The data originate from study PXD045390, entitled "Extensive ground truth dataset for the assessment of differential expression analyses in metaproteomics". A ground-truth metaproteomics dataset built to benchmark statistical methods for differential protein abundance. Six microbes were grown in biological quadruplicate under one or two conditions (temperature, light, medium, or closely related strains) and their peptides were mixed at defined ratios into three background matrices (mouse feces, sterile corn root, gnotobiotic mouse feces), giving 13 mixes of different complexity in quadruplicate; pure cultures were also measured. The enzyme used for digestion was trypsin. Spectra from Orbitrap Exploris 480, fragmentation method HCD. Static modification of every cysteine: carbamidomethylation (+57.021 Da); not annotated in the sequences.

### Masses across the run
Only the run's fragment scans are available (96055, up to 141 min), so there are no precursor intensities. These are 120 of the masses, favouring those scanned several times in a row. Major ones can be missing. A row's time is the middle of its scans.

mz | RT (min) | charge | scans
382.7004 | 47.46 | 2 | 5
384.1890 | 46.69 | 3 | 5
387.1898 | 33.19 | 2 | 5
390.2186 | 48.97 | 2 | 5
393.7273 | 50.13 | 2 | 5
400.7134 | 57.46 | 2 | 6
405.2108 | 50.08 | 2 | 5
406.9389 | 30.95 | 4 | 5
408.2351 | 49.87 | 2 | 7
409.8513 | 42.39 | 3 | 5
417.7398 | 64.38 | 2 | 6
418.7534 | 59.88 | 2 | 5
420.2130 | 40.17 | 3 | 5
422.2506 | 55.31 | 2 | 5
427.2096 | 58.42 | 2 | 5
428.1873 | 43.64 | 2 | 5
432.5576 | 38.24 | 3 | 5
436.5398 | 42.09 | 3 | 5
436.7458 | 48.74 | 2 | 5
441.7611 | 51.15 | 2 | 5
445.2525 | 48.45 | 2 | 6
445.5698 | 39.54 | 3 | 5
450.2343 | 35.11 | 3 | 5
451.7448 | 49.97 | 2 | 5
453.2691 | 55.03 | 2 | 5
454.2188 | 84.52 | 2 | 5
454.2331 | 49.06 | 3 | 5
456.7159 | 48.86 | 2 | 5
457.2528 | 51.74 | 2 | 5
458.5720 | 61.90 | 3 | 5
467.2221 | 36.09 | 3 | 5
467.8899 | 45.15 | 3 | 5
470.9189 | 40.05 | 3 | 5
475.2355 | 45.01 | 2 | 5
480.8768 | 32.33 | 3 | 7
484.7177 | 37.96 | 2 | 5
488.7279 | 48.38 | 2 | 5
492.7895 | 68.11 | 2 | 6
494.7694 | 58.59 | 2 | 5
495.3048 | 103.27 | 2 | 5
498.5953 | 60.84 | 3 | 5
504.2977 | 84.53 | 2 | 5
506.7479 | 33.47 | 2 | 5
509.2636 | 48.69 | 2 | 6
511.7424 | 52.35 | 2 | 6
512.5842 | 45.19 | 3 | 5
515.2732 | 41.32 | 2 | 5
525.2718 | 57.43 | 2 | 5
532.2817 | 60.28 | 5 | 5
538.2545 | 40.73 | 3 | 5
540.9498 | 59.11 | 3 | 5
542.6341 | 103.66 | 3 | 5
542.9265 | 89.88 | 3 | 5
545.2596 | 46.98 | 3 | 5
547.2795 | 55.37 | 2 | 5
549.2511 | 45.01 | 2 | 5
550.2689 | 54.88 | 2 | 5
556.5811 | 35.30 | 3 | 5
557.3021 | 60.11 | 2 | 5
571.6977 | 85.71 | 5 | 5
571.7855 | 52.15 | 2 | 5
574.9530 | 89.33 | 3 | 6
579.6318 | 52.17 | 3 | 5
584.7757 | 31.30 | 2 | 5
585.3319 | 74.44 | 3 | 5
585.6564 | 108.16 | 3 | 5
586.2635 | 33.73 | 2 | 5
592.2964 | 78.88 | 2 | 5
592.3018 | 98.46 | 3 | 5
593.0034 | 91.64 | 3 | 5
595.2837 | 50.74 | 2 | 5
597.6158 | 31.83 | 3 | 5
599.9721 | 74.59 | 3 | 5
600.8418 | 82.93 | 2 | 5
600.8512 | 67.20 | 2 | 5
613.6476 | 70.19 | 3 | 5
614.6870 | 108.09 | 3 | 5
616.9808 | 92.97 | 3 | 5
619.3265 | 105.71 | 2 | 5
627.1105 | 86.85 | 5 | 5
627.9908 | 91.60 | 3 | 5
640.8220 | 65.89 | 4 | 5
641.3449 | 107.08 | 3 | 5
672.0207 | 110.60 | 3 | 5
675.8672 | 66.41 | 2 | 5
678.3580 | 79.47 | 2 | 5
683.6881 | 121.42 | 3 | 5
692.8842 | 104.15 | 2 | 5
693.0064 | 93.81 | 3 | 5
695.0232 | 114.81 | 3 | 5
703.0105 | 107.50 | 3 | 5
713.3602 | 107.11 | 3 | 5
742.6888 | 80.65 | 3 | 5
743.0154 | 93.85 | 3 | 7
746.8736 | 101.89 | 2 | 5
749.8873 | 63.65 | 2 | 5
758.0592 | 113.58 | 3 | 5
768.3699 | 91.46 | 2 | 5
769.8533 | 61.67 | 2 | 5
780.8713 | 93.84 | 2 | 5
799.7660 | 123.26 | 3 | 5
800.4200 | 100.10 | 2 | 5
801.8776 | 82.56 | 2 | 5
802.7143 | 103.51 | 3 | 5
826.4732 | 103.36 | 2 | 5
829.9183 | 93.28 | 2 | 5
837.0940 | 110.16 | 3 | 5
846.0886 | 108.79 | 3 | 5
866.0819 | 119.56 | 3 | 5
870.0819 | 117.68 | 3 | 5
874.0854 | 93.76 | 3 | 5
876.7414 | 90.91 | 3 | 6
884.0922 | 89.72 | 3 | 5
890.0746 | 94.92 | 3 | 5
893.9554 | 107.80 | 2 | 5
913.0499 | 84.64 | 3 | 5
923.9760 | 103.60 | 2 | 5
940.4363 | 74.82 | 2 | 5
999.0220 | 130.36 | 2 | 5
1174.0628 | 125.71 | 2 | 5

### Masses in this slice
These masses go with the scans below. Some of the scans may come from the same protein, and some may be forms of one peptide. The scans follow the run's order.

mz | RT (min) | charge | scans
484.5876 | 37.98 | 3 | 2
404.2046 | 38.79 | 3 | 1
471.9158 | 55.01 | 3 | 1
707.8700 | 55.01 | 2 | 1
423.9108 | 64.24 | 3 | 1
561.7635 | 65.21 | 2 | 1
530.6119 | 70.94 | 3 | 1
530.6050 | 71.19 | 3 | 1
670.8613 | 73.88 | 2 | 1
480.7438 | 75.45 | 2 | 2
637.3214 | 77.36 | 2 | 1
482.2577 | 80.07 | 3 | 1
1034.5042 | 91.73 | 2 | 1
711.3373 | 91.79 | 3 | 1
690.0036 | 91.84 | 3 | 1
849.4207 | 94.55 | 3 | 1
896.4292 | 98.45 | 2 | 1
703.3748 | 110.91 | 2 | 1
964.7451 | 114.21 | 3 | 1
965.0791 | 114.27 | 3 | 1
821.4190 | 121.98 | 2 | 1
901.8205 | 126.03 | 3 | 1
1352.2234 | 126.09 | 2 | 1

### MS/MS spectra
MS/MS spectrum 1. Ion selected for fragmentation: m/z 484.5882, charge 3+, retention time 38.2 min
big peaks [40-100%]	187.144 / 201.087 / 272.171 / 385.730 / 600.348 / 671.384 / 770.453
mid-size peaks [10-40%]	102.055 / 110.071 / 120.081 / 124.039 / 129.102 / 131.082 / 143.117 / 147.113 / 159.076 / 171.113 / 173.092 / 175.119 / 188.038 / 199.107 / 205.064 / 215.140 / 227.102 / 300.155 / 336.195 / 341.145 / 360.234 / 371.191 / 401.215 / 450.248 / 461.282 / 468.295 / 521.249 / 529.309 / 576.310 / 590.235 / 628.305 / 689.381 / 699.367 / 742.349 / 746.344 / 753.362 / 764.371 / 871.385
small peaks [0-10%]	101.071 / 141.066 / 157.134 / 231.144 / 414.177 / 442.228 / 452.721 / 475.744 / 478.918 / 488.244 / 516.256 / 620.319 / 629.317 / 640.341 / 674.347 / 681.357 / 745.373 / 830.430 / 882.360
Best candidate: QFKETELDTGKR [90%]
From: Conserved hypothetical exported protein (pRL70183, Q1M9L3, Rhizobium johnstonii)
Assignments:
101.07 → a1
102.06 → Imm-E
120.08 → Imm-F
175.12 → y1
231.14 → y4 2+
336.20 → y6-H2O 2+
360.23 → y3
461.28 → y4
516.26 → y9-NH3 2+
576.31 → y5
671.38 → y6-H2O

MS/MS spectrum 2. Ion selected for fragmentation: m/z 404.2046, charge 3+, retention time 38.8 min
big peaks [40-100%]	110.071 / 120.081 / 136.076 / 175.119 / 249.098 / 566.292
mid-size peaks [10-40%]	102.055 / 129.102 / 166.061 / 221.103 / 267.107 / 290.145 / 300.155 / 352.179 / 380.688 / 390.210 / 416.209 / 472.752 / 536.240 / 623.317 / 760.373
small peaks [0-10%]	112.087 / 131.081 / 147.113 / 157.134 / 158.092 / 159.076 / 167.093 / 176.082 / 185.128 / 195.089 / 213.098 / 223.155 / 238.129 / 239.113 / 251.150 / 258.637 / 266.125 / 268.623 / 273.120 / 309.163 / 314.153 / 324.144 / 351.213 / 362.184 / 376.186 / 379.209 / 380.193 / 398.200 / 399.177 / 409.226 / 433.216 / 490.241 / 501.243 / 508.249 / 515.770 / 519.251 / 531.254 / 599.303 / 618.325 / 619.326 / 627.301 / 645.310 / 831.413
Best candidate: EHLAGHYIDR [99%]
From: Conserved hypothetical exported protein (pRL70183, Q1M9L3, Rhizobium johnstonii)
Assignments:
102.06 → a1
110.07 → Imm-H
112.09 → Imm-R-NH3
136.08 → Imm-Y
157.13 → int LA-CO
158.09 → y1-NH3
167.09 → int GH-CO
175.12 → y1
185.13 → int LA
195.09 → int GH
223.16 → int HL-CO
239.11 → a2
249.10 → b2-H2O
251.15 → int HL
266.13 → int AGH
267.11 → b2
273.12 → y2-NH3
290.15 → y2
314.15 → b6-H2O 2+
352.18 → y5 2+
362.18 → b3-H2O
379.21 → int HLAG
380.19 → b3
380.69 → y6 2+
398.20 → precursor-H2O 3+
416.21 → y7 2+
433.22 → b4-H2O
472.75 → y8 2+
490.24 → b5-H2O
508.25 → b5
566.29 → y4
627.30 → b6-H2O
645.31 → b6
760.37 → y6
831.41 → y7

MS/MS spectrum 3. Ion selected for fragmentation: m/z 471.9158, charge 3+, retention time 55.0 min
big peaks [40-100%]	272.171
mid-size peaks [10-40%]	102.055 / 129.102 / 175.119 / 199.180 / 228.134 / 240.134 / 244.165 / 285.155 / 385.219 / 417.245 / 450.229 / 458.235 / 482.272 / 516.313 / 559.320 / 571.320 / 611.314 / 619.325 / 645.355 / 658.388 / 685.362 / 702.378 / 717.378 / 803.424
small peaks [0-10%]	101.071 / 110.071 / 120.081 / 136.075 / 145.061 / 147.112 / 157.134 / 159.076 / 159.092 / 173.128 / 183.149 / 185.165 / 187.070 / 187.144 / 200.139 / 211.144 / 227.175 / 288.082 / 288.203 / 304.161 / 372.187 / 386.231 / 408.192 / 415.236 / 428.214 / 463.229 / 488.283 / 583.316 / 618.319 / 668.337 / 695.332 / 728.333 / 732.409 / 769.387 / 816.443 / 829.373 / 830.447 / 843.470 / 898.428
Best candidate: RIDPETGEVLER [99%]
From: Pyrrolo-quinoline quinone repeat domain-containing protein (RL3125, Q1MEL4, Rhizobium johnstonii)
Assignments:
102.06 → Imm-E
175.12 → y1
304.16 → y2
385.22 → b3
417.25 → y3
482.27 → b4
516.31 → y4
583.32 → a5
611.31 → b5
645.36 → y5
695.33 → b6-NH3
702.38 → y6
769.39 → b7
803.42 → y7
898.43 → b8
Probably mixed in: GSINLADPR [z=2] - b2 145.06, y2 272.17, b4 372.19, y4 458.24, y5 571.32, y6 685.36

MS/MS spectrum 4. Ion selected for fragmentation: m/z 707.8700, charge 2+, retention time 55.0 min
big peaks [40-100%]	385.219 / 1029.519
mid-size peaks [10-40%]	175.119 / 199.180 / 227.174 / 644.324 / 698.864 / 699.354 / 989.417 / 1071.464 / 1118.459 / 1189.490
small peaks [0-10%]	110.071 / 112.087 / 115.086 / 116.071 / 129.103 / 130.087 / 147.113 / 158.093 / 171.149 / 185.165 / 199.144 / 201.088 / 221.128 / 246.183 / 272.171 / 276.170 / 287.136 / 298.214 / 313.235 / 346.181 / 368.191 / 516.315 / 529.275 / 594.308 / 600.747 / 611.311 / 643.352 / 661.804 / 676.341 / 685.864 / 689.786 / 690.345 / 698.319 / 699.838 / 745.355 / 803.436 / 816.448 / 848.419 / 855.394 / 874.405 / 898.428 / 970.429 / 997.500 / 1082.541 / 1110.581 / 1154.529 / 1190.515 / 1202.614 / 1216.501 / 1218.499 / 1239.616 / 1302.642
Best candidate: RIDPETGEVLER at M+1 [99%]
From: Pyrrolo-quinoline quinone repeat domain-containing protein (RL3125, Q1MEL4, Rhizobium johnstonii)
Assignments:
112.09 → Imm-R-NH3
158.09 → y1-NH3
175.12 → y1
287.14 → y2-NH3
368.19 → b3-NH3
385.22 → b3
516.32 → y4
611.31 → b5
698.86 → precursor-NH3 2+
803.44 → y7
898.43 → b8
997.50 → b9
1029.52 → y9
1110.58 → b10
1239.62 → b11

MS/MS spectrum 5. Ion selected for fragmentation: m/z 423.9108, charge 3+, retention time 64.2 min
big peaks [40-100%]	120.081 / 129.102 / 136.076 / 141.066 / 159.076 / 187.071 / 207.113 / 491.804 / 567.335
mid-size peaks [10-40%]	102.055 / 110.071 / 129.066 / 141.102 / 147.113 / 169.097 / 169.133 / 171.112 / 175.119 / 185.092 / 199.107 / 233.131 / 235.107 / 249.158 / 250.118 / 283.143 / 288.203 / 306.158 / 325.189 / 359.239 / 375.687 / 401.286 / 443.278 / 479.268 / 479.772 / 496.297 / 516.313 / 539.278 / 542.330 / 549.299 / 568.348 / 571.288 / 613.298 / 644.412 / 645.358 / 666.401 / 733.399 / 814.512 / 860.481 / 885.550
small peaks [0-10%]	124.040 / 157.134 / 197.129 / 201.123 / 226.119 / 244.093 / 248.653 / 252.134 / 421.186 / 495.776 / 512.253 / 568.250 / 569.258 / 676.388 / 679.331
Best candidate: GETPAGIKDIIR [99%]
From: Conserved hypothetical exported protein (pRL70183, Q1M9L3, Rhizobium johnstonii)
Assignments:
102.06 → Imm-E
159.08 → a2
175.12 → y1
187.07 → b2
226.12 → int PAG
288.20 → y2
401.29 → y3
443.28 → y8 2+
491.80 → y9 2+
516.31 → y4
542.33 → y10 2+
644.41 → y5
814.51 → y7
885.55 → y8
Probably mixed in: M(ox)IENVVAHLAR [z=3] - y3 359.24, y4 496.30, y5 567.34, y6 666.40

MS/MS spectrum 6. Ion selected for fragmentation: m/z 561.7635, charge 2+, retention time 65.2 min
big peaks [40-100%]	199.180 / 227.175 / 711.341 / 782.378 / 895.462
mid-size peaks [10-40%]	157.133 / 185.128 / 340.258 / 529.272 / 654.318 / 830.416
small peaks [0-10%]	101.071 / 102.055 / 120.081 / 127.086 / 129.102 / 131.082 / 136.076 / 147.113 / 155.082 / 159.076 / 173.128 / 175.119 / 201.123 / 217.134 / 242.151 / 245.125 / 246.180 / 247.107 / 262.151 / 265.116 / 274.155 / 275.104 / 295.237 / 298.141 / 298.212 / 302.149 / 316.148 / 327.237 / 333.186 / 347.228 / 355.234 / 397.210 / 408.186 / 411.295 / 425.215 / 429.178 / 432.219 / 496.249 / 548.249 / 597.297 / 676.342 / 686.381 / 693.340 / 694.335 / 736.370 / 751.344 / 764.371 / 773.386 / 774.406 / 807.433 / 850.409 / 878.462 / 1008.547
Best candidate: EYGPFPGAER [90%]
From: Pyrrolo-quinoline quinone repeat domain-containing protein (RL3125, Q1MEL4, Rhizobium johnstonii)
Assignments:
102.06 → a1
120.08 → Imm-F
136.08 → Imm-Y
175.12 → y1
265.12 → a2
275.10 → b2-H2O
429.18 → b4-H2O
432.22 → y4
529.27 → y5
676.34 → y6
773.39 → y7
830.42 → y8

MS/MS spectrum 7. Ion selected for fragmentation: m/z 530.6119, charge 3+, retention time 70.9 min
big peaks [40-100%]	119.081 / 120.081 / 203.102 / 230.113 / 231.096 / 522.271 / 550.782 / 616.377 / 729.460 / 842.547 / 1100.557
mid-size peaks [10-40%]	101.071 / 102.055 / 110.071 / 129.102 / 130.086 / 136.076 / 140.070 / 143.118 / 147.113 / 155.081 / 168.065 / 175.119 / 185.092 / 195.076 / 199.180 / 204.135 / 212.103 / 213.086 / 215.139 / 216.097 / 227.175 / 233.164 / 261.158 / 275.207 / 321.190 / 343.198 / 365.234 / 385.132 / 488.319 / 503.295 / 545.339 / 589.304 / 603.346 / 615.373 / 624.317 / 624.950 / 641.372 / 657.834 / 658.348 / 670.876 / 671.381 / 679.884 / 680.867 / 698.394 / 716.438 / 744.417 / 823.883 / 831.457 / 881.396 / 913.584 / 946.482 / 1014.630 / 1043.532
Best candidate: TQLFGPDDIDNVKK [99%]
From: Conserved hypothetical exported protein (pRL70183, Q1M9L3, Rhizobium johnstonii)
Assignments:
101.07 → Imm-Q
120.08 → Imm-F
129.10 → y1-H2O
130.09 → y1-NH3
147.11 → y1
212.10 → b2-H2O
213.09 → b2-NH3
230.11 → b2
275.21 → y2
343.20 → b3
385.13 → int GPDD
488.32 → y4
522.27 → y9 2+
550.78 → y10 2+
603.35 → y5
624.32 → y11 2+
831.46 → y7
946.48 → y8
1043.53 → y9
1100.56 → y10

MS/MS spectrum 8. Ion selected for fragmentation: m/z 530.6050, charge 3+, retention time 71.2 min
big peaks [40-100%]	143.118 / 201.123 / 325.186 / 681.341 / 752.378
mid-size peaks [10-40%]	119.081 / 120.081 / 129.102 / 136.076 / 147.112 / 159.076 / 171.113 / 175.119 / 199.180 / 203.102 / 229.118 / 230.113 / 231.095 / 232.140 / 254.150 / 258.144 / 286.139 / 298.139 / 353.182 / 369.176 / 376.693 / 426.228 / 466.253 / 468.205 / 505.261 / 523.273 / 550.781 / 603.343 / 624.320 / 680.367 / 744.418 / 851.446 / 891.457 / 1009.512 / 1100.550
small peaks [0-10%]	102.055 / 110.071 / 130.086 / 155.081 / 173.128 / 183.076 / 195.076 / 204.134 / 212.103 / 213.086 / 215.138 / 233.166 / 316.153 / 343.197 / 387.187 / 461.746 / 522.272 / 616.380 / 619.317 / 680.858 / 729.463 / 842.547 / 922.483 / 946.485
The same precursor as scan 7 and at about the same time. Shared peaks include that scan's b3, y1, y5, y8, y9 2+, y10, y10 2+ and y11 2+.
Best candidate: TQLFGPDDIDNVKK [90%]
From: Conserved hypothetical exported protein (pRL70183, Q1M9L3, Rhizobium johnstonii)
Assignments:
120.08 → Imm-F
129.10 → y1-H2O
130.09 → y1-NH3
147.11 → y1
212.10 → b2-H2O
213.09 → b2-NH3
230.11 → b2
325.19 → b3-H2O
343.20 → b3
522.27 → y9 2+
550.78 → y10 2+
603.34 → y5
624.32 → y11 2+
680.86 → y12 2+
946.49 → y8
1100.55 → y10

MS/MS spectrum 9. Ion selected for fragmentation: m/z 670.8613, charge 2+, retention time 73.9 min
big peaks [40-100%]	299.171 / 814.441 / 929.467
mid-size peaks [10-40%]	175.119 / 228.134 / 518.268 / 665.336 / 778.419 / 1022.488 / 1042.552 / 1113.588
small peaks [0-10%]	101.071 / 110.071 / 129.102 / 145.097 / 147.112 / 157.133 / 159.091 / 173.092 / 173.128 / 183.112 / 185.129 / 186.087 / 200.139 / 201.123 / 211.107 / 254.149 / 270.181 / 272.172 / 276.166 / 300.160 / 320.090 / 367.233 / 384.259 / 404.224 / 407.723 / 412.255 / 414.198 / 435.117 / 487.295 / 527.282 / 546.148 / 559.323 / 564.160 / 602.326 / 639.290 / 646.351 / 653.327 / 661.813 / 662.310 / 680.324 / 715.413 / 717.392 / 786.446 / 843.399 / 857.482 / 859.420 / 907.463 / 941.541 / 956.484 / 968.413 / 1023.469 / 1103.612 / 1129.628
Best candidate: LNALDPASGEVVR [99%]
From: Pyrrolo-quinoline quinone repeat domain-containing protein (RL3125, Q1MEL4, Rhizobium johnstonii)
Assignments:
157.13 → int AL-CO
175.12 → y1
185.13 → int AL
186.09 → int NA
200.14 → a2
211.11 → b2-NH3
228.13 → b2
299.17 → b3
384.26 → a4
407.72 → y8 2+
412.26 → b4
414.20 → int NALD
527.28 → b5
559.32 → y5
646.35 → y6
717.39 → y7
814.44 → y8
929.47 → y9
1042.55 → y10
1113.59 → y11
Probably mixed in: DGM(ox)DELFNQTR [z=2] - y2 276.17, b3 320.09, y3 404.22, b4 435.12, y4 518.27, b5 564.16, y5 665.34, y6 778.42, y7 907.46, y8 1022.49

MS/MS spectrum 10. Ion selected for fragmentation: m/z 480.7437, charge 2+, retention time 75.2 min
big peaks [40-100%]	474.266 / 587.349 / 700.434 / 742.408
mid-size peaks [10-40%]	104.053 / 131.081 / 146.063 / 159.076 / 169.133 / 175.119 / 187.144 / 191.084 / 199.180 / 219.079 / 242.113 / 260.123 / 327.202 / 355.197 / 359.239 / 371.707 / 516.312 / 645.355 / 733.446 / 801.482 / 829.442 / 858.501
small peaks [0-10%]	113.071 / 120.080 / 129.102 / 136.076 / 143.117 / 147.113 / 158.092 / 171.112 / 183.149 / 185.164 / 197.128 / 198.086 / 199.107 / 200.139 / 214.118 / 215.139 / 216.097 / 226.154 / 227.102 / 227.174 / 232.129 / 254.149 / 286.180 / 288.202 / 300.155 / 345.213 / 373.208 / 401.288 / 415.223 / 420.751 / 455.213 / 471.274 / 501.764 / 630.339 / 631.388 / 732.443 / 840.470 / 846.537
Best candidate: MSPEDIIR [99%]
From: DUF985 domain-containing protein (RL4341, Q1MB55, Rhizobium johnstonii)
Assignments:
104.05 → Imm-M
158.09 → y1-NH3
175.12 → y1
191.08 → a2
219.08 → b2
288.20 → y2
371.71 → y6 2+
401.29 → y3
415.22 → y7 2+
455.21 → int PEDI
516.31 → y4
645.36 → y5
742.41 → y6
829.44 → y7
Probably mixed in: TGTIIDAIR [z=2] - b2 159.08, b3 260.12, y3 359.24, b4 373.21, y4 474.27, y5 587.35, y6 700.43, y7 801.48, y8 858.50

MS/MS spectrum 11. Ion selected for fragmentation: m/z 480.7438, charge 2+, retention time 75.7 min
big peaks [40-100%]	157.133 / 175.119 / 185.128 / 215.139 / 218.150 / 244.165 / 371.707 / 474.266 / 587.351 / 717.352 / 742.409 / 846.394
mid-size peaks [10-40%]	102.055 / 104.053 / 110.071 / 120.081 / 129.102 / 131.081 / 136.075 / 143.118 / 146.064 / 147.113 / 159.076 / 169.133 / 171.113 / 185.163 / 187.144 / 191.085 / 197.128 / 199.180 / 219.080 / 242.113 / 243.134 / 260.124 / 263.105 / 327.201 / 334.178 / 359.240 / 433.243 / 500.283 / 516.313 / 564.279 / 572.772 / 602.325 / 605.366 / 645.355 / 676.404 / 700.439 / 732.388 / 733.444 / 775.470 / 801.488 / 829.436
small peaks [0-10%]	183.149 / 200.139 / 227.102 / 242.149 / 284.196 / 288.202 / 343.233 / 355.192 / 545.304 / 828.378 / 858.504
Same precursor as scan 10 and at about the same time. Shared peaks include scan 10's b2, y1, y2, y4, y5, y6, y6 2+ and y7.
Best candidate: MSPEDIIR [99%]
From: DUF985 domain-containing protein (RL4341, Q1MB55, Rhizobium johnstonii)
Assignments:
102.06 → Imm-E
104.05 → Imm-M
175.12 → y1
191.09 → a2
219.08 → b2
288.20 → y2
371.71 → y6 2+
516.31 → y4
645.36 → y5
742.41 → y6
829.44 → y7
Probably mixed in: ALVAYVVPK [z=2] - y1 147.11, b2 185.13, y2 244.17, b3 284.20, y3 343.23, y5 605.37, y6 676.40, y7 775.47

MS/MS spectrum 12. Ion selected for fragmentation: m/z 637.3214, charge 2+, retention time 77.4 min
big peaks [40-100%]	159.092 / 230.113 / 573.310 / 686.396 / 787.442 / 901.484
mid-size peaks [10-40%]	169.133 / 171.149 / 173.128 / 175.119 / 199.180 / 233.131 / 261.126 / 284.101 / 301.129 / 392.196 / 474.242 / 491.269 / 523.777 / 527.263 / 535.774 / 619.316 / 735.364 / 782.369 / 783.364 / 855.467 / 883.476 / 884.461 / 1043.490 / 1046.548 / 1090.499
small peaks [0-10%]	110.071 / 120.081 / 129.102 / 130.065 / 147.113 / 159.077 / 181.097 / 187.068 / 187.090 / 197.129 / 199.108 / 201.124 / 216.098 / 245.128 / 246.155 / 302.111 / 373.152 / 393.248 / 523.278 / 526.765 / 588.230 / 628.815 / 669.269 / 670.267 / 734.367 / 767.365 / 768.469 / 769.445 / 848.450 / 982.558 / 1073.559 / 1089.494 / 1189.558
Best candidate: ADWNTLVNNAR [99%]
From: Conserved hypothetical exported protein (pRL70183, Q1M9L3, Rhizobium johnstonii)
Assignments:
159.08 → a2
159.09 → Imm-W
175.12 → y1
187.07 → b2
216.10 → int NT
246.16 → y2
301.13 → int WN
302.11 → int DW
373.15 → b3
474.24 → y4
535.77 → y9-NH3 2+
573.31 → y5
686.40 → y6
783.36 → b7-NH3
787.44 → y7
883.48 → y8-H2O
884.46 → y8-NH3
901.48 → y8

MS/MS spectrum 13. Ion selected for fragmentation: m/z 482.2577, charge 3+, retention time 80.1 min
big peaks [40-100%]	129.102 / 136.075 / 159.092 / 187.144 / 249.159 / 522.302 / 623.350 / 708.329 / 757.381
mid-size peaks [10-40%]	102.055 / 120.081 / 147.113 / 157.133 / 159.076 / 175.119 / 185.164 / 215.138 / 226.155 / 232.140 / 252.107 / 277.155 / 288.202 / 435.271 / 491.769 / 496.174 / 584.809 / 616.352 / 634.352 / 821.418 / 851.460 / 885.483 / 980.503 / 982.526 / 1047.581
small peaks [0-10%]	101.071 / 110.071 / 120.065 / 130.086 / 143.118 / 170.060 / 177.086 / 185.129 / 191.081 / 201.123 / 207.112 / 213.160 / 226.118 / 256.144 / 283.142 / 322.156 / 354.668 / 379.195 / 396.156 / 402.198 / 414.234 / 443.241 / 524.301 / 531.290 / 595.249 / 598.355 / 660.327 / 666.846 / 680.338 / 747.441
Best candidate: LYWPKPEALDGR [99%]
From: Conserved hypothetical exported protein (pRL70183, Q1M9L3, Rhizobium johnstonii)
Assignments:
102.06 → Imm-E
136.08 → Imm-Y
159.09 → Imm-W
175.12 → y1
232.14 → y2
249.16 → a2
277.16 → b2
322.16 → y6-NH3 2+
379.20 → y7 2+
443.24 → y8 2+
491.77 → y9 2+
531.29 → y5
584.81 → y10 2+
660.33 → y6
757.38 → y7
885.48 → y8
982.53 → y9

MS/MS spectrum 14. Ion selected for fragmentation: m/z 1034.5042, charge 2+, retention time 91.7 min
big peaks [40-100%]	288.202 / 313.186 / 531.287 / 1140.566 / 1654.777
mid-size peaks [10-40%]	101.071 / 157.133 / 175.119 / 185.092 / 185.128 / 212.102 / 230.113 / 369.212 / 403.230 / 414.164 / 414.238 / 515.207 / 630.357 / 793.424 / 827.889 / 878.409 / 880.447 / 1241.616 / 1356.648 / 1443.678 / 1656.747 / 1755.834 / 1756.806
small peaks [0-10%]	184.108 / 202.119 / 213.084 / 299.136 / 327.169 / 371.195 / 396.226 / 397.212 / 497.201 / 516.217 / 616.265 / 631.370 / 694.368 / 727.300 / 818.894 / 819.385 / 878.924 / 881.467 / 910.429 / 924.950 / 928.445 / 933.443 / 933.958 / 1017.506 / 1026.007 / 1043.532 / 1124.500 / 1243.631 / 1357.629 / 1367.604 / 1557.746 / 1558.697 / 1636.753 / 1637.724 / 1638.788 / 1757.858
Best candidate: AIQTPNSDTPYSYVGADLR [99%]
From: Conserved hypothetical exported protein (pRL70183, Q1M9L3, Rhizobium johnstonii)
Assignments:
101.07 → Imm-Q
157.13 → a2
175.12 → y1
184.11 → int PN-CO
185.13 → b2
202.12 → int QT-CO
212.10 → int PN
230.11 → int QT
288.20 → y2
299.14 → int PNS
313.19 → b3
327.17 → int QTP
396.23 → b4-H2O
397.21 → b4-NH3
403.23 → y3
414.16 → int YSY
414.24 → b4
515.21 → int PNSDT
531.29 → y5
630.36 → y6
793.42 → y7
818.89 → y15-H2O 2+
819.39 → y15-NH3 2+
827.89 → y15 2+
878.41 → y16 2+
880.45 → y8
910.43 → b9-H2O
928.45 → b9
933.44 → y17-H2O 2+
1026.01 → precursor-NH3 2+
1043.53 → y9
1140.57 → y10
1241.62 → y11
1356.65 → y12
1443.68 → y13
1557.75 → y14
1636.75 → y15-H2O
1637.72 → y15-NH3
1654.78 → y15
1755.83 → y16

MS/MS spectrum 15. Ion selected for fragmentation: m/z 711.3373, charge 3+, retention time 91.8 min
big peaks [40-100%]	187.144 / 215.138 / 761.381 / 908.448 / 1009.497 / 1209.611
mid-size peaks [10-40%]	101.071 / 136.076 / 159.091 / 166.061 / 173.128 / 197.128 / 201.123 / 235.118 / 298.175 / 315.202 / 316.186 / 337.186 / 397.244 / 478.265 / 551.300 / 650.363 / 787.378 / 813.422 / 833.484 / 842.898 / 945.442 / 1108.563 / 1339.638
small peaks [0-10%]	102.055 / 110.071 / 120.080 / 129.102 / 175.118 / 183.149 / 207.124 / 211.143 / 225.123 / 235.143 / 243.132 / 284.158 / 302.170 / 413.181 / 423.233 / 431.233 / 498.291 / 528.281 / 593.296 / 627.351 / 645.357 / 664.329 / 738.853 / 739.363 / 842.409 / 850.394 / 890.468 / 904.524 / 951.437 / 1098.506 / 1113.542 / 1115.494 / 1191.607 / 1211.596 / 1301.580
Best candidate: ELGMQPHPEGGWYVQTFR [99%]
From: DUF985 domain-containing protein (RL4341, Q1MB55, Rhizobium johnstonii)
Assignments:
101.07 → Imm-Q
102.06 → a1
110.07 → Imm-H
120.08 → Imm-F
136.08 → Imm-Y
159.09 → Imm-W
175.12 → y1
215.14 → a2
225.12 → b2-H2O
243.13 → b2
413.18 → b4-H2O
423.23 → y3
650.36 → y5
738.85 → y12 2+
787.38 → y13 2+
813.42 → y6
842.41 → y14-H2O 2+
842.90 → y14-NH3 2+
945.44 → y16 2+
1113.54 → y9
1115.49 → b11-H2O
1301.58 → b12-H2O
1339.64 → y11

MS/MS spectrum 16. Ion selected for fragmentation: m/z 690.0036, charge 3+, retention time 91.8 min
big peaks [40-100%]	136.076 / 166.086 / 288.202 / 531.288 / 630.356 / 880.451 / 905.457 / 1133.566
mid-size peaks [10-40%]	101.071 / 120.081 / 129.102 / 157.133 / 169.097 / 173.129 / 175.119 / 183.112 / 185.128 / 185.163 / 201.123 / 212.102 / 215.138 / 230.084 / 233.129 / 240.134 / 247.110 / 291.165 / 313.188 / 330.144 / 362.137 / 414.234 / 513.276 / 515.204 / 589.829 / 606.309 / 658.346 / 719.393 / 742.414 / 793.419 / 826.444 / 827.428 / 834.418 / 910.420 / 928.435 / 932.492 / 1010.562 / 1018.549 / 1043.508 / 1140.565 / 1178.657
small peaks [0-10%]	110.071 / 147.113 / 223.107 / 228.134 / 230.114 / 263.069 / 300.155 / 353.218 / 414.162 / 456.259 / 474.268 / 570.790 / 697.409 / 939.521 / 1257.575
The same neutral mass as scan 14, in a different charge state and at about the same time. Recurring here: that scan's b9, y1, y2, y5, y6, y7, y8 and y10.
Best candidate: AIQTPNSDTPYSYVGADLR [99%]
From: Conserved hypothetical exported protein (pRL70183, Q1M9L3, Rhizobium johnstonii)
Assignments:
101.07 → Imm-Q
136.08 → Imm-Y
157.13 → a2
175.12 → y1
185.13 → b2
212.10 → int PN
228.13 → int VGA
230.11 → int QT
288.20 → y2
300.16 → int ADL
313.19 → b3
414.16 → int YSY
414.23 → b4
456.26 → y4-H2O
474.27 → y4
513.28 → y5-H2O
531.29 → y5
570.79 → y10 2+
630.36 → y6
793.42 → y7
880.45 → y8
910.42 → b9-H2O
928.44 → b9
1043.51 → y9
1140.57 → y10
1257.58 → b12-H2O
Probably mixed in: VM(ox)DLADLDSLSGK [z=2] - y1 147.11, b2 247.11, y3 291.17, b3 362.14, y6 606.31, y7 719.39, y8 834.42, y9 905.46, y11 1133.57

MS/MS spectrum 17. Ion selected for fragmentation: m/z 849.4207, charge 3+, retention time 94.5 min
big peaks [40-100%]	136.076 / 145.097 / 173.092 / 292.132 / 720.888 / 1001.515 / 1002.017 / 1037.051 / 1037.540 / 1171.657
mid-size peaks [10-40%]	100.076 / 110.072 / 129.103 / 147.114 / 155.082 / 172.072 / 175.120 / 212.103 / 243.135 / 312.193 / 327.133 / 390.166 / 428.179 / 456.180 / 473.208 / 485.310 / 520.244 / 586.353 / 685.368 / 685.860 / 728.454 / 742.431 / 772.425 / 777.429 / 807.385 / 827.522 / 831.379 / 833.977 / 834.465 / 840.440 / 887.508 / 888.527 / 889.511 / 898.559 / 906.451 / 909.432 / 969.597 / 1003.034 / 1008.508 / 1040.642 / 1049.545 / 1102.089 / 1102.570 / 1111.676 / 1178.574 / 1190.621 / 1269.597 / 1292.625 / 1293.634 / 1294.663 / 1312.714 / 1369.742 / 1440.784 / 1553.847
Best candidate: ATGNEAGDYLLAGPEWKGETPAGIK at M+1 [90%] / ATGN(deam)EAGDYLLAGPEWKGETPAGIK [10%]
The 1 Da shift has two readings: isotope or deamidation.
From: Conserved hypothetical exported protein (pRL70183, Q1M9L3, Rhizobium johnstonii)
Assignments under the best match:
129.10 → y1-H2O
136.08 → Imm-Y
145.10 → a2
147.11 → y1
155.08 → b2-H2O
173.09 → b2
212.10 → b3-H2O
327.13 → b4-NH3
456.18 → b5-NH3
473.21 → b5
485.31 → y5
586.35 → y6
685.37 → y13 2+
720.89 → y14 2+
772.43 → y8
777.43 → y15 2+
833.98 → y16 2+
1001.52 → y19 2+
1002.02 → y19 2+ isotope
1037.05 → y20 2+
1178.57 → y23-NH3 2+
1294.66 → y12-H2O
1312.71 → y12
1369.74 → y13
1440.78 → y14
1553.85 → y15

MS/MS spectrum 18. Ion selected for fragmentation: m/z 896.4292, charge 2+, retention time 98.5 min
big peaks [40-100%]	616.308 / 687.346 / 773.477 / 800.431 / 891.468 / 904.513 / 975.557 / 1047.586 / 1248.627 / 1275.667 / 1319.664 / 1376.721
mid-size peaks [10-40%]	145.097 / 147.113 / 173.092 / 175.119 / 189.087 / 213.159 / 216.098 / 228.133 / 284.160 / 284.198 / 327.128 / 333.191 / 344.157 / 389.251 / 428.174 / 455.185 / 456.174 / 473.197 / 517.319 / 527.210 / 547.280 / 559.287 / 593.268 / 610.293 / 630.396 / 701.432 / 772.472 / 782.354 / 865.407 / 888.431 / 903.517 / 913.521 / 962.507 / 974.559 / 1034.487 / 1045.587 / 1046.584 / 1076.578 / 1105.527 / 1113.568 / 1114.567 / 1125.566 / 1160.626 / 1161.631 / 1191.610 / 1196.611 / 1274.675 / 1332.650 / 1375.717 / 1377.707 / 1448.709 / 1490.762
Best candidate: ATGNEAGDYLLAGPEWK [99%]
From: Conserved hypothetical exported protein (pRL70183, Q1M9L3, Rhizobium johnstonii)
Assignments:
145.10 → a2
147.11 → y1
173.09 → b2
327.13 → b4-NH3
333.19 → y2
344.16 → b4
455.19 → b5-H2O
456.17 → b5-NH3
473.20 → b5
527.21 → b6-NH3
559.29 → y4
616.31 → y5
687.35 → y6
800.43 → y7
913.52 → y8
1076.58 → y9
1191.61 → y10
1248.63 → y11
1319.66 → y12
1448.71 → y13
Probably mixed in: TSINTNNAAMAALQTLR [z=2] - y1 175.12, b2 189.09, y3 389.25, y5 630.40, y6 701.43, y7 772.47, y10 1045.59

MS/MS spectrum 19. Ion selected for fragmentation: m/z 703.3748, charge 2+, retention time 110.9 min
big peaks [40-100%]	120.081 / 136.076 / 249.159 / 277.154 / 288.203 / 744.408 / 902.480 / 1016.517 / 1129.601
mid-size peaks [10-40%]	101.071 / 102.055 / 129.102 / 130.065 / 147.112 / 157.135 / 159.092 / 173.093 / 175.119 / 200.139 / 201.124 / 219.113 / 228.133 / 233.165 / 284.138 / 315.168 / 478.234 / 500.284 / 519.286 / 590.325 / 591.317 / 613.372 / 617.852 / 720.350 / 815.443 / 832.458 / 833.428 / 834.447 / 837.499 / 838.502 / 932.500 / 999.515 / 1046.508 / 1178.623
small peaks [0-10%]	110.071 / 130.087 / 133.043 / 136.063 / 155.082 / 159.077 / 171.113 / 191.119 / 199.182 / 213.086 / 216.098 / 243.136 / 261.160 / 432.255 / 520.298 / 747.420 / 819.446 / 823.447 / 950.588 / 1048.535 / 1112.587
Best candidate: YLINSAMLPDLR [90%]
From: Conserved hypothetical exported protein (pRL70183, Q1M9L3, Rhizobium johnstonii)
Assignments:
136.08 → Imm-Y
159.08 → int SA
175.12 → y1
200.14 → int IN-CO
213.09 → int PD
228.13 → int IN
249.16 → a2
277.15 → b2
288.20 → y2
315.17 → int INS
500.28 → y4
591.32 → b5
613.37 → y5
744.41 → y6
815.44 → y7
902.48 → y8
1016.52 → y9
1112.59 → y10-NH3
1129.60 → y10
Probably mixed in: AFQYDAVCNGFEIASGSIR [z=3] - b2 219.11, y4 432.26, y5 519.29, y6 590.33, y8 832.46

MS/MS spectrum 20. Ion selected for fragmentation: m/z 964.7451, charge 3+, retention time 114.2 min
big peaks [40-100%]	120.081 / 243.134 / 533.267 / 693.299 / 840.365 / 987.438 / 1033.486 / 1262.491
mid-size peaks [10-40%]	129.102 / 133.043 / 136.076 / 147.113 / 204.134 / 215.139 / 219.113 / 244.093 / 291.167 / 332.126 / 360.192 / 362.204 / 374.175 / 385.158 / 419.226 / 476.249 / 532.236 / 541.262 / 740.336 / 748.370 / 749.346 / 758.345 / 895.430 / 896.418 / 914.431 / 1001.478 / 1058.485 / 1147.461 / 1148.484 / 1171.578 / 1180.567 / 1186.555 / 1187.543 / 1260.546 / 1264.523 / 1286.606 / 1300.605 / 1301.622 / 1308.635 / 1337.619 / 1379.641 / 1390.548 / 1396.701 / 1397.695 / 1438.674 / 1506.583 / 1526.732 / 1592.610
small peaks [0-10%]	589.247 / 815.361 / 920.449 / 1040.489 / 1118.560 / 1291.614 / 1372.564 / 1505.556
Best candidate: LEMPEGTGVSGLESDGADCFFCGGGASGK [99%]
From: Pyrrolo-quinoline quinone repeat domain-containing protein (RL3125, Q1MEL4, Rhizobium johnstonii)
Assignments:
120.08 → Imm-F
129.10 → y1-H2O
133.04 → Imm-C(cam)
147.11 → y1
204.13 → y2
215.14 → a2
243.13 → b2
244.09 → int DGA
291.17 → y3
362.20 → y4
374.18 → b3
419.23 → y5
476.25 → y6
533.27 → y7
541.26 → int PEGTGV
693.30 → y8
740.34 → b7-H2O
758.35 → b7
815.36 → b8
840.37 → y9
896.42 → b9-H2O
914.43 → b9
987.44 → y10
1001.48 → b10
1040.49 → b11-H2O
1058.49 → b11
1147.46 → y11
1171.58 → b12
1262.49 → y12
1300.61 → b13
1372.56 → y14-H2O
1390.55 → y14
1505.56 → y15
1592.61 → y16

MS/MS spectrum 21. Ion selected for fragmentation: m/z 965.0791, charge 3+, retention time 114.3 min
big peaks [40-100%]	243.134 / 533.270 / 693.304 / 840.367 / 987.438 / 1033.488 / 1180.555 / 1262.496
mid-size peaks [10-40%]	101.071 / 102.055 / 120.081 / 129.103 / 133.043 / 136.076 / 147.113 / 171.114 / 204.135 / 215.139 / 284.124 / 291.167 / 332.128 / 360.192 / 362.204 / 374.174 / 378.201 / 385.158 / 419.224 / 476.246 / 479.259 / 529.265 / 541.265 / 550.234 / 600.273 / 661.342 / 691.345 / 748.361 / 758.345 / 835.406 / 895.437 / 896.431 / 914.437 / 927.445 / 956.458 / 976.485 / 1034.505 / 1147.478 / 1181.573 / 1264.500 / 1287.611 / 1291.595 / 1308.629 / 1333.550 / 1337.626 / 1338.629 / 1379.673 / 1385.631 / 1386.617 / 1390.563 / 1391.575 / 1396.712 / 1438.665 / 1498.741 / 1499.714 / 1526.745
Best candidate: LEMPEGTGVSGLESDGADCFFCGGGASGK at M+1 [99%]
From: Pyrrolo-quinoline quinone repeat domain-containing protein (RL3125, Q1MEL4, Rhizobium johnstonii)
Assignments:
102.06 → Imm-E
120.08 → Imm-F
129.10 → y1-H2O
133.04 → Imm-C(cam)
147.11 → y1
171.11 → int GL
204.14 → y2
215.14 → a2
243.13 → b2
284.12 → int PEG
291.17 → y3
362.20 → y4
374.17 → b3
419.22 → y5
476.25 → y6
533.27 → y7
541.27 → int PEGTGV
600.27 → b5
693.30 → y8
758.35 → b7
840.37 → y9
896.43 → b9-H2O
914.44 → b9
987.44 → y10
1147.48 → y11
1262.50 → y12
1333.55 → y13
1390.56 → y14
1391.58 → y14 isotope

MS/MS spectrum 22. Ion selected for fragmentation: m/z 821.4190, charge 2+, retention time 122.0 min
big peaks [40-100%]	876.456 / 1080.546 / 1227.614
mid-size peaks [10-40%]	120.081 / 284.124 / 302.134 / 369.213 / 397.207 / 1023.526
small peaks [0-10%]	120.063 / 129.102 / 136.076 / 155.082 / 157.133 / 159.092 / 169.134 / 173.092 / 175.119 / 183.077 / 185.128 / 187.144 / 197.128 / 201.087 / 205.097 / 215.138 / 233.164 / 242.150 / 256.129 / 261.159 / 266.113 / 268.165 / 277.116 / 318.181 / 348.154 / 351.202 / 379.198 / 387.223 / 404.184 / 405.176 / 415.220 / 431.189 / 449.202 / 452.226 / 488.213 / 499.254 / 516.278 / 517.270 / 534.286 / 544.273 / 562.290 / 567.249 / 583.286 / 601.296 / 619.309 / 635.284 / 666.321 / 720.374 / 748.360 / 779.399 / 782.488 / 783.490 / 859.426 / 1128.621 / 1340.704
Best candidate: EATIFGFPLVDNYR [99%]
From: Conserved hypothetical exported protein (pRL70183, Q1M9L3, Rhizobium johnstonii)
Assignments:
120.08 → Imm-F
136.08 → Imm-Y
173.09 → a2
175.12 → y1
183.08 → b2-H2O
187.14 → int TI-CO
197.13 → int TI-H2O
201.09 → b2
205.10 → int FG
215.14 → int TI
233.16 → int IF-CO
261.16 → int IF
284.12 → b3-H2O
302.13 → b3
318.18 → int IFG
387.22 → a4
397.21 → b4-H2O
415.22 → b4
452.23 → y3
544.27 → b5-H2O
562.29 → b5
567.25 → y4
601.30 → b6-H2O
619.31 → b6
666.32 → y5
748.36 → b7-H2O
779.40 → y6
859.43 → y7-NH3
876.46 → y7
1023.53 → y8
1080.55 → y9
1227.61 → y10
1340.70 → y11

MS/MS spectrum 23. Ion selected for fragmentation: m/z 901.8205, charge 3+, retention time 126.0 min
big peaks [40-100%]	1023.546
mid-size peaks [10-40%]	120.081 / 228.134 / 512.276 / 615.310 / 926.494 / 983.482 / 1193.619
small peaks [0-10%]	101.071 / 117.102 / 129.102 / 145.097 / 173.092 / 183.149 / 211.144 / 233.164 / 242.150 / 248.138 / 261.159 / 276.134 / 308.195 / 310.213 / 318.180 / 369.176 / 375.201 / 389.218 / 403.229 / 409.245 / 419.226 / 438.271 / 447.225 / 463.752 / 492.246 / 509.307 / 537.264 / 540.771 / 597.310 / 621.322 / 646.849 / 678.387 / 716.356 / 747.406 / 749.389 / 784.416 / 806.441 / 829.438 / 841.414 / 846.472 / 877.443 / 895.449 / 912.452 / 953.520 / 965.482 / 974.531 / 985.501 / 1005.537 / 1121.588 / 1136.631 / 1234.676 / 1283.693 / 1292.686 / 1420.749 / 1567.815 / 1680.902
Best candidate: FLGEPAPEAAPIVQFLPPLTPDQQK [99%]
From: Conserved hypothetical exported protein (pRL70183, Q1M9L3, Rhizobium johnstonii)
Assignments:
101.07 → Imm-Q
120.08 → Imm-F
129.10 → y1-H2O
183.15 → int PI-CO
211.14 → int PI
228.13 → int VQ
233.16 → a2
248.14 → int QF-CO
261.16 → b2
276.13 → int QF
308.20 → int LPP
310.21 → int PIV
318.18 → b3
369.18 → int APEA
375.20 → int VQF
389.22 → int QFL
403.23 → y3
409.25 → int PPLT
419.23 → a4
438.27 → int PIVQ
447.23 → b4
463.75 → y8 2+
512.28 → y9 2+
537.26 → int PAPEAA
597.31 → b6-H2O
615.31 → b6
621.32 → int PPLTPD
716.36 → y6
747.41 → y13-NH3 2+
829.44 → y7
841.41 → b8
912.45 → b9
926.49 → y8
965.48 → b10-H2O
983.48 → b10
1005.54 → y9-H2O
1023.55 → y9
1136.63 → y10
1193.62 → b12
1283.69 → y11
1292.69 → b13
1420.75 → b14
1567.82 → b15
1680.90 → b16

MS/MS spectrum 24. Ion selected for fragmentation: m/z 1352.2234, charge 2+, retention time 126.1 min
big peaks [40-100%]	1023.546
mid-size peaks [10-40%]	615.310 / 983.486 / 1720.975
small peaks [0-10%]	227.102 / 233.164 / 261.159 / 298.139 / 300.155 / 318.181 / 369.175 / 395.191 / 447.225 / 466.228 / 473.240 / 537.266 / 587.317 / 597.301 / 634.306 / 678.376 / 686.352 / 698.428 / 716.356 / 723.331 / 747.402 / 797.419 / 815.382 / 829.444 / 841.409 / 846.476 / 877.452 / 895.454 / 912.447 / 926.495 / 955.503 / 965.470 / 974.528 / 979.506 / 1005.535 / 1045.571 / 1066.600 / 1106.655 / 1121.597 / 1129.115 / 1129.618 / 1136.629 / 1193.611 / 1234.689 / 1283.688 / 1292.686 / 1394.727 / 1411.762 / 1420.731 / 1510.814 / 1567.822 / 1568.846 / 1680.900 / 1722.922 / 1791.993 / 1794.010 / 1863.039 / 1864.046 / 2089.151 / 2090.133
The same neutral mass as scan 23, in a different charge state and at about the same time. Shared peaks include scan 23's b15, b16, y6, y7, y8, y9, y10 and y11.
Best candidate: FLGEPAPEAAPIVQFLPPLTPDQQK [99%]
From: Conserved hypothetical exported protein (pRL70183, Q1M9L3, Rhizobium johnstonii)
Assignments:
227.10 → int EP
233.16 → a2
261.16 → b2
298.14 → int EPA
300.16 → int LGE
318.18 → b3
369.18 → int APEA
395.19 → int EPAP
447.23 → b4
466.23 → int PAPEA
537.27 → int PAPEAA
587.32 → a6
597.30 → b6-H2O
615.31 → b6
698.43 → int PIVQFL
716.36 → y6
747.40 → y13-NH3 2+
829.44 → y7
841.41 → b8
912.45 → b9
926.50 → y8
965.47 → b10-H2O
983.49 → b10
1005.54 → y9-H2O
1023.55 → y9
1129.12 → y21 2+
1129.62 → y21 2+ isotope
1136.63 → y10
1193.61 → b12
1283.69 → y11
1292.69 → b13
1394.73 → y12-NH3
1411.76 → y12
1420.73 → b14
1510.81 → y13
1567.82 → b15
1680.90 → b16
1720.98 → y15
1791.99 → y16
1863.04 → y17
1864.05 → y17 isotope
2089.15 → b20

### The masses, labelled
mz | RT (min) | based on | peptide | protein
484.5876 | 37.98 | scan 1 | QFKETELDTGKR | Conserved hypothetical exported protein (Q1M9L3)
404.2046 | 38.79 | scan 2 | EHLAGHYIDR | Conserved hypothetical exported protein (Q1M9L3)
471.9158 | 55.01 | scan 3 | RIDPETGEVLER | Pyrrolo-quinoline quinone repeat domain-containing protein (Q1MEL4)
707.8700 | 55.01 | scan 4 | RIDPETGEVLER at M+1 | Pyrrolo-quinoline quinone repeat domain-containing protein (Q1MEL4)
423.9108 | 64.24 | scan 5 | GETPAGIKDIIR | Conserved hypothetical exported protein (Q1M9L3)
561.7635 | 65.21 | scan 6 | EYGPFPGAER | Pyrrolo-quinoline quinone repeat domain-containing protein (Q1MEL4)
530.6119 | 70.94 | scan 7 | TQLFGPDDIDNVKK | Conserved hypothetical exported protein (Q1M9L3)
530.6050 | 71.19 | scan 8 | TQLFGPDDIDNVKK | Conserved hypothetical exported protein (Q1M9L3)
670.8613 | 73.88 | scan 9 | LNALDPASGEVVR | Pyrrolo-quinoline quinone repeat domain-containing protein (Q1MEL4)
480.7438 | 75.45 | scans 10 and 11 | MSPEDIIR | DUF985 domain-containing protein (Q1MB55)
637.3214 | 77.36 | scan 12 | ADWNTLVNNAR | Conserved hypothetical exported protein (Q1M9L3)
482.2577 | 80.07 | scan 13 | LYWPKPEALDGR | Conserved hypothetical exported protein (Q1M9L3)
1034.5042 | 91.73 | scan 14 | AIQTPNSDTPYSYVGADLR | Conserved hypothetical exported protein (Q1M9L3)
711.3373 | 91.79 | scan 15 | ELGMQPHPEGGWYVQTFR | DUF985 domain-containing protein (Q1MB55)
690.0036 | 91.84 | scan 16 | AIQTPNSDTPYSYVGADLR | Conserved hypothetical exported protein (Q1M9L3)
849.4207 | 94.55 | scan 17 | ATGNEAGDYLLAGPEWKGETPAGIK at M+1 | Conserved hypothetical exported protein (Q1M9L3)
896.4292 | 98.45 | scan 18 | ATGNEAGDYLLAGPEWK | Conserved hypothetical exported protein (Q1M9L3)
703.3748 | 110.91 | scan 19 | YLINSAMLPDLR | Conserved hypothetical exported protein (Q1M9L3)
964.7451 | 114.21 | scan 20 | LEMPEGTGVSGLESDGADCFFCGGGASGK | Pyrrolo-quinoline quinone repeat domain-containing protein (Q1MEL4)
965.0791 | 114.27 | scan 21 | LEMPEGTGVSGLESDGADCFFCGGGASGK at M+1 | Pyrrolo-quinoline quinone repeat domain-containing protein (Q1MEL4)
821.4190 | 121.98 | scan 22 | EATIFGFPLVDNYR | Conserved hypothetical exported protein (Q1M9L3)
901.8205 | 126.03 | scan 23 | FLGEPAPEAAPIVQFLPPLTPDQQK | Conserved hypothetical exported protein (Q1M9L3)
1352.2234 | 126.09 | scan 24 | FLGEPAPEAAPIVQFLPPLTPDQQK | Conserved hypothetical exported protein (Q1M9L3)

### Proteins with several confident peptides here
- Scans 1, 2, 5, 7, 8, 12, 13, 14, 16, 17, 18, 19, 22, 23 and 24: 12 peptides of Conserved hypothetical exported protein (pRL70183, Q1M9L3, Rhizobium johnstonii). These scans cover residues 36-49, 65-75, 83-101, 137-165, 177-190, 203-227, 293-304, 314-323, 395-406 and 444-455 of its 465 residues.
- Scans 3, 4, 6, 9, 20 and 21: 4 peptides of Pyrrolo-quinoline quinone repeat domain-containing protein (RL3125, Q1MEL4, Rhizobium johnstonii). These scans cover residues 11-20, 39-51 and 162-202 of its 218 residues.
- Scans 10, 11 and 15: 2 peptides of DUF985 domain-containing protein (RL4341, Q1MB55, Rhizobium johnstonii). These scans cover residues 1-26 of its 140 residues.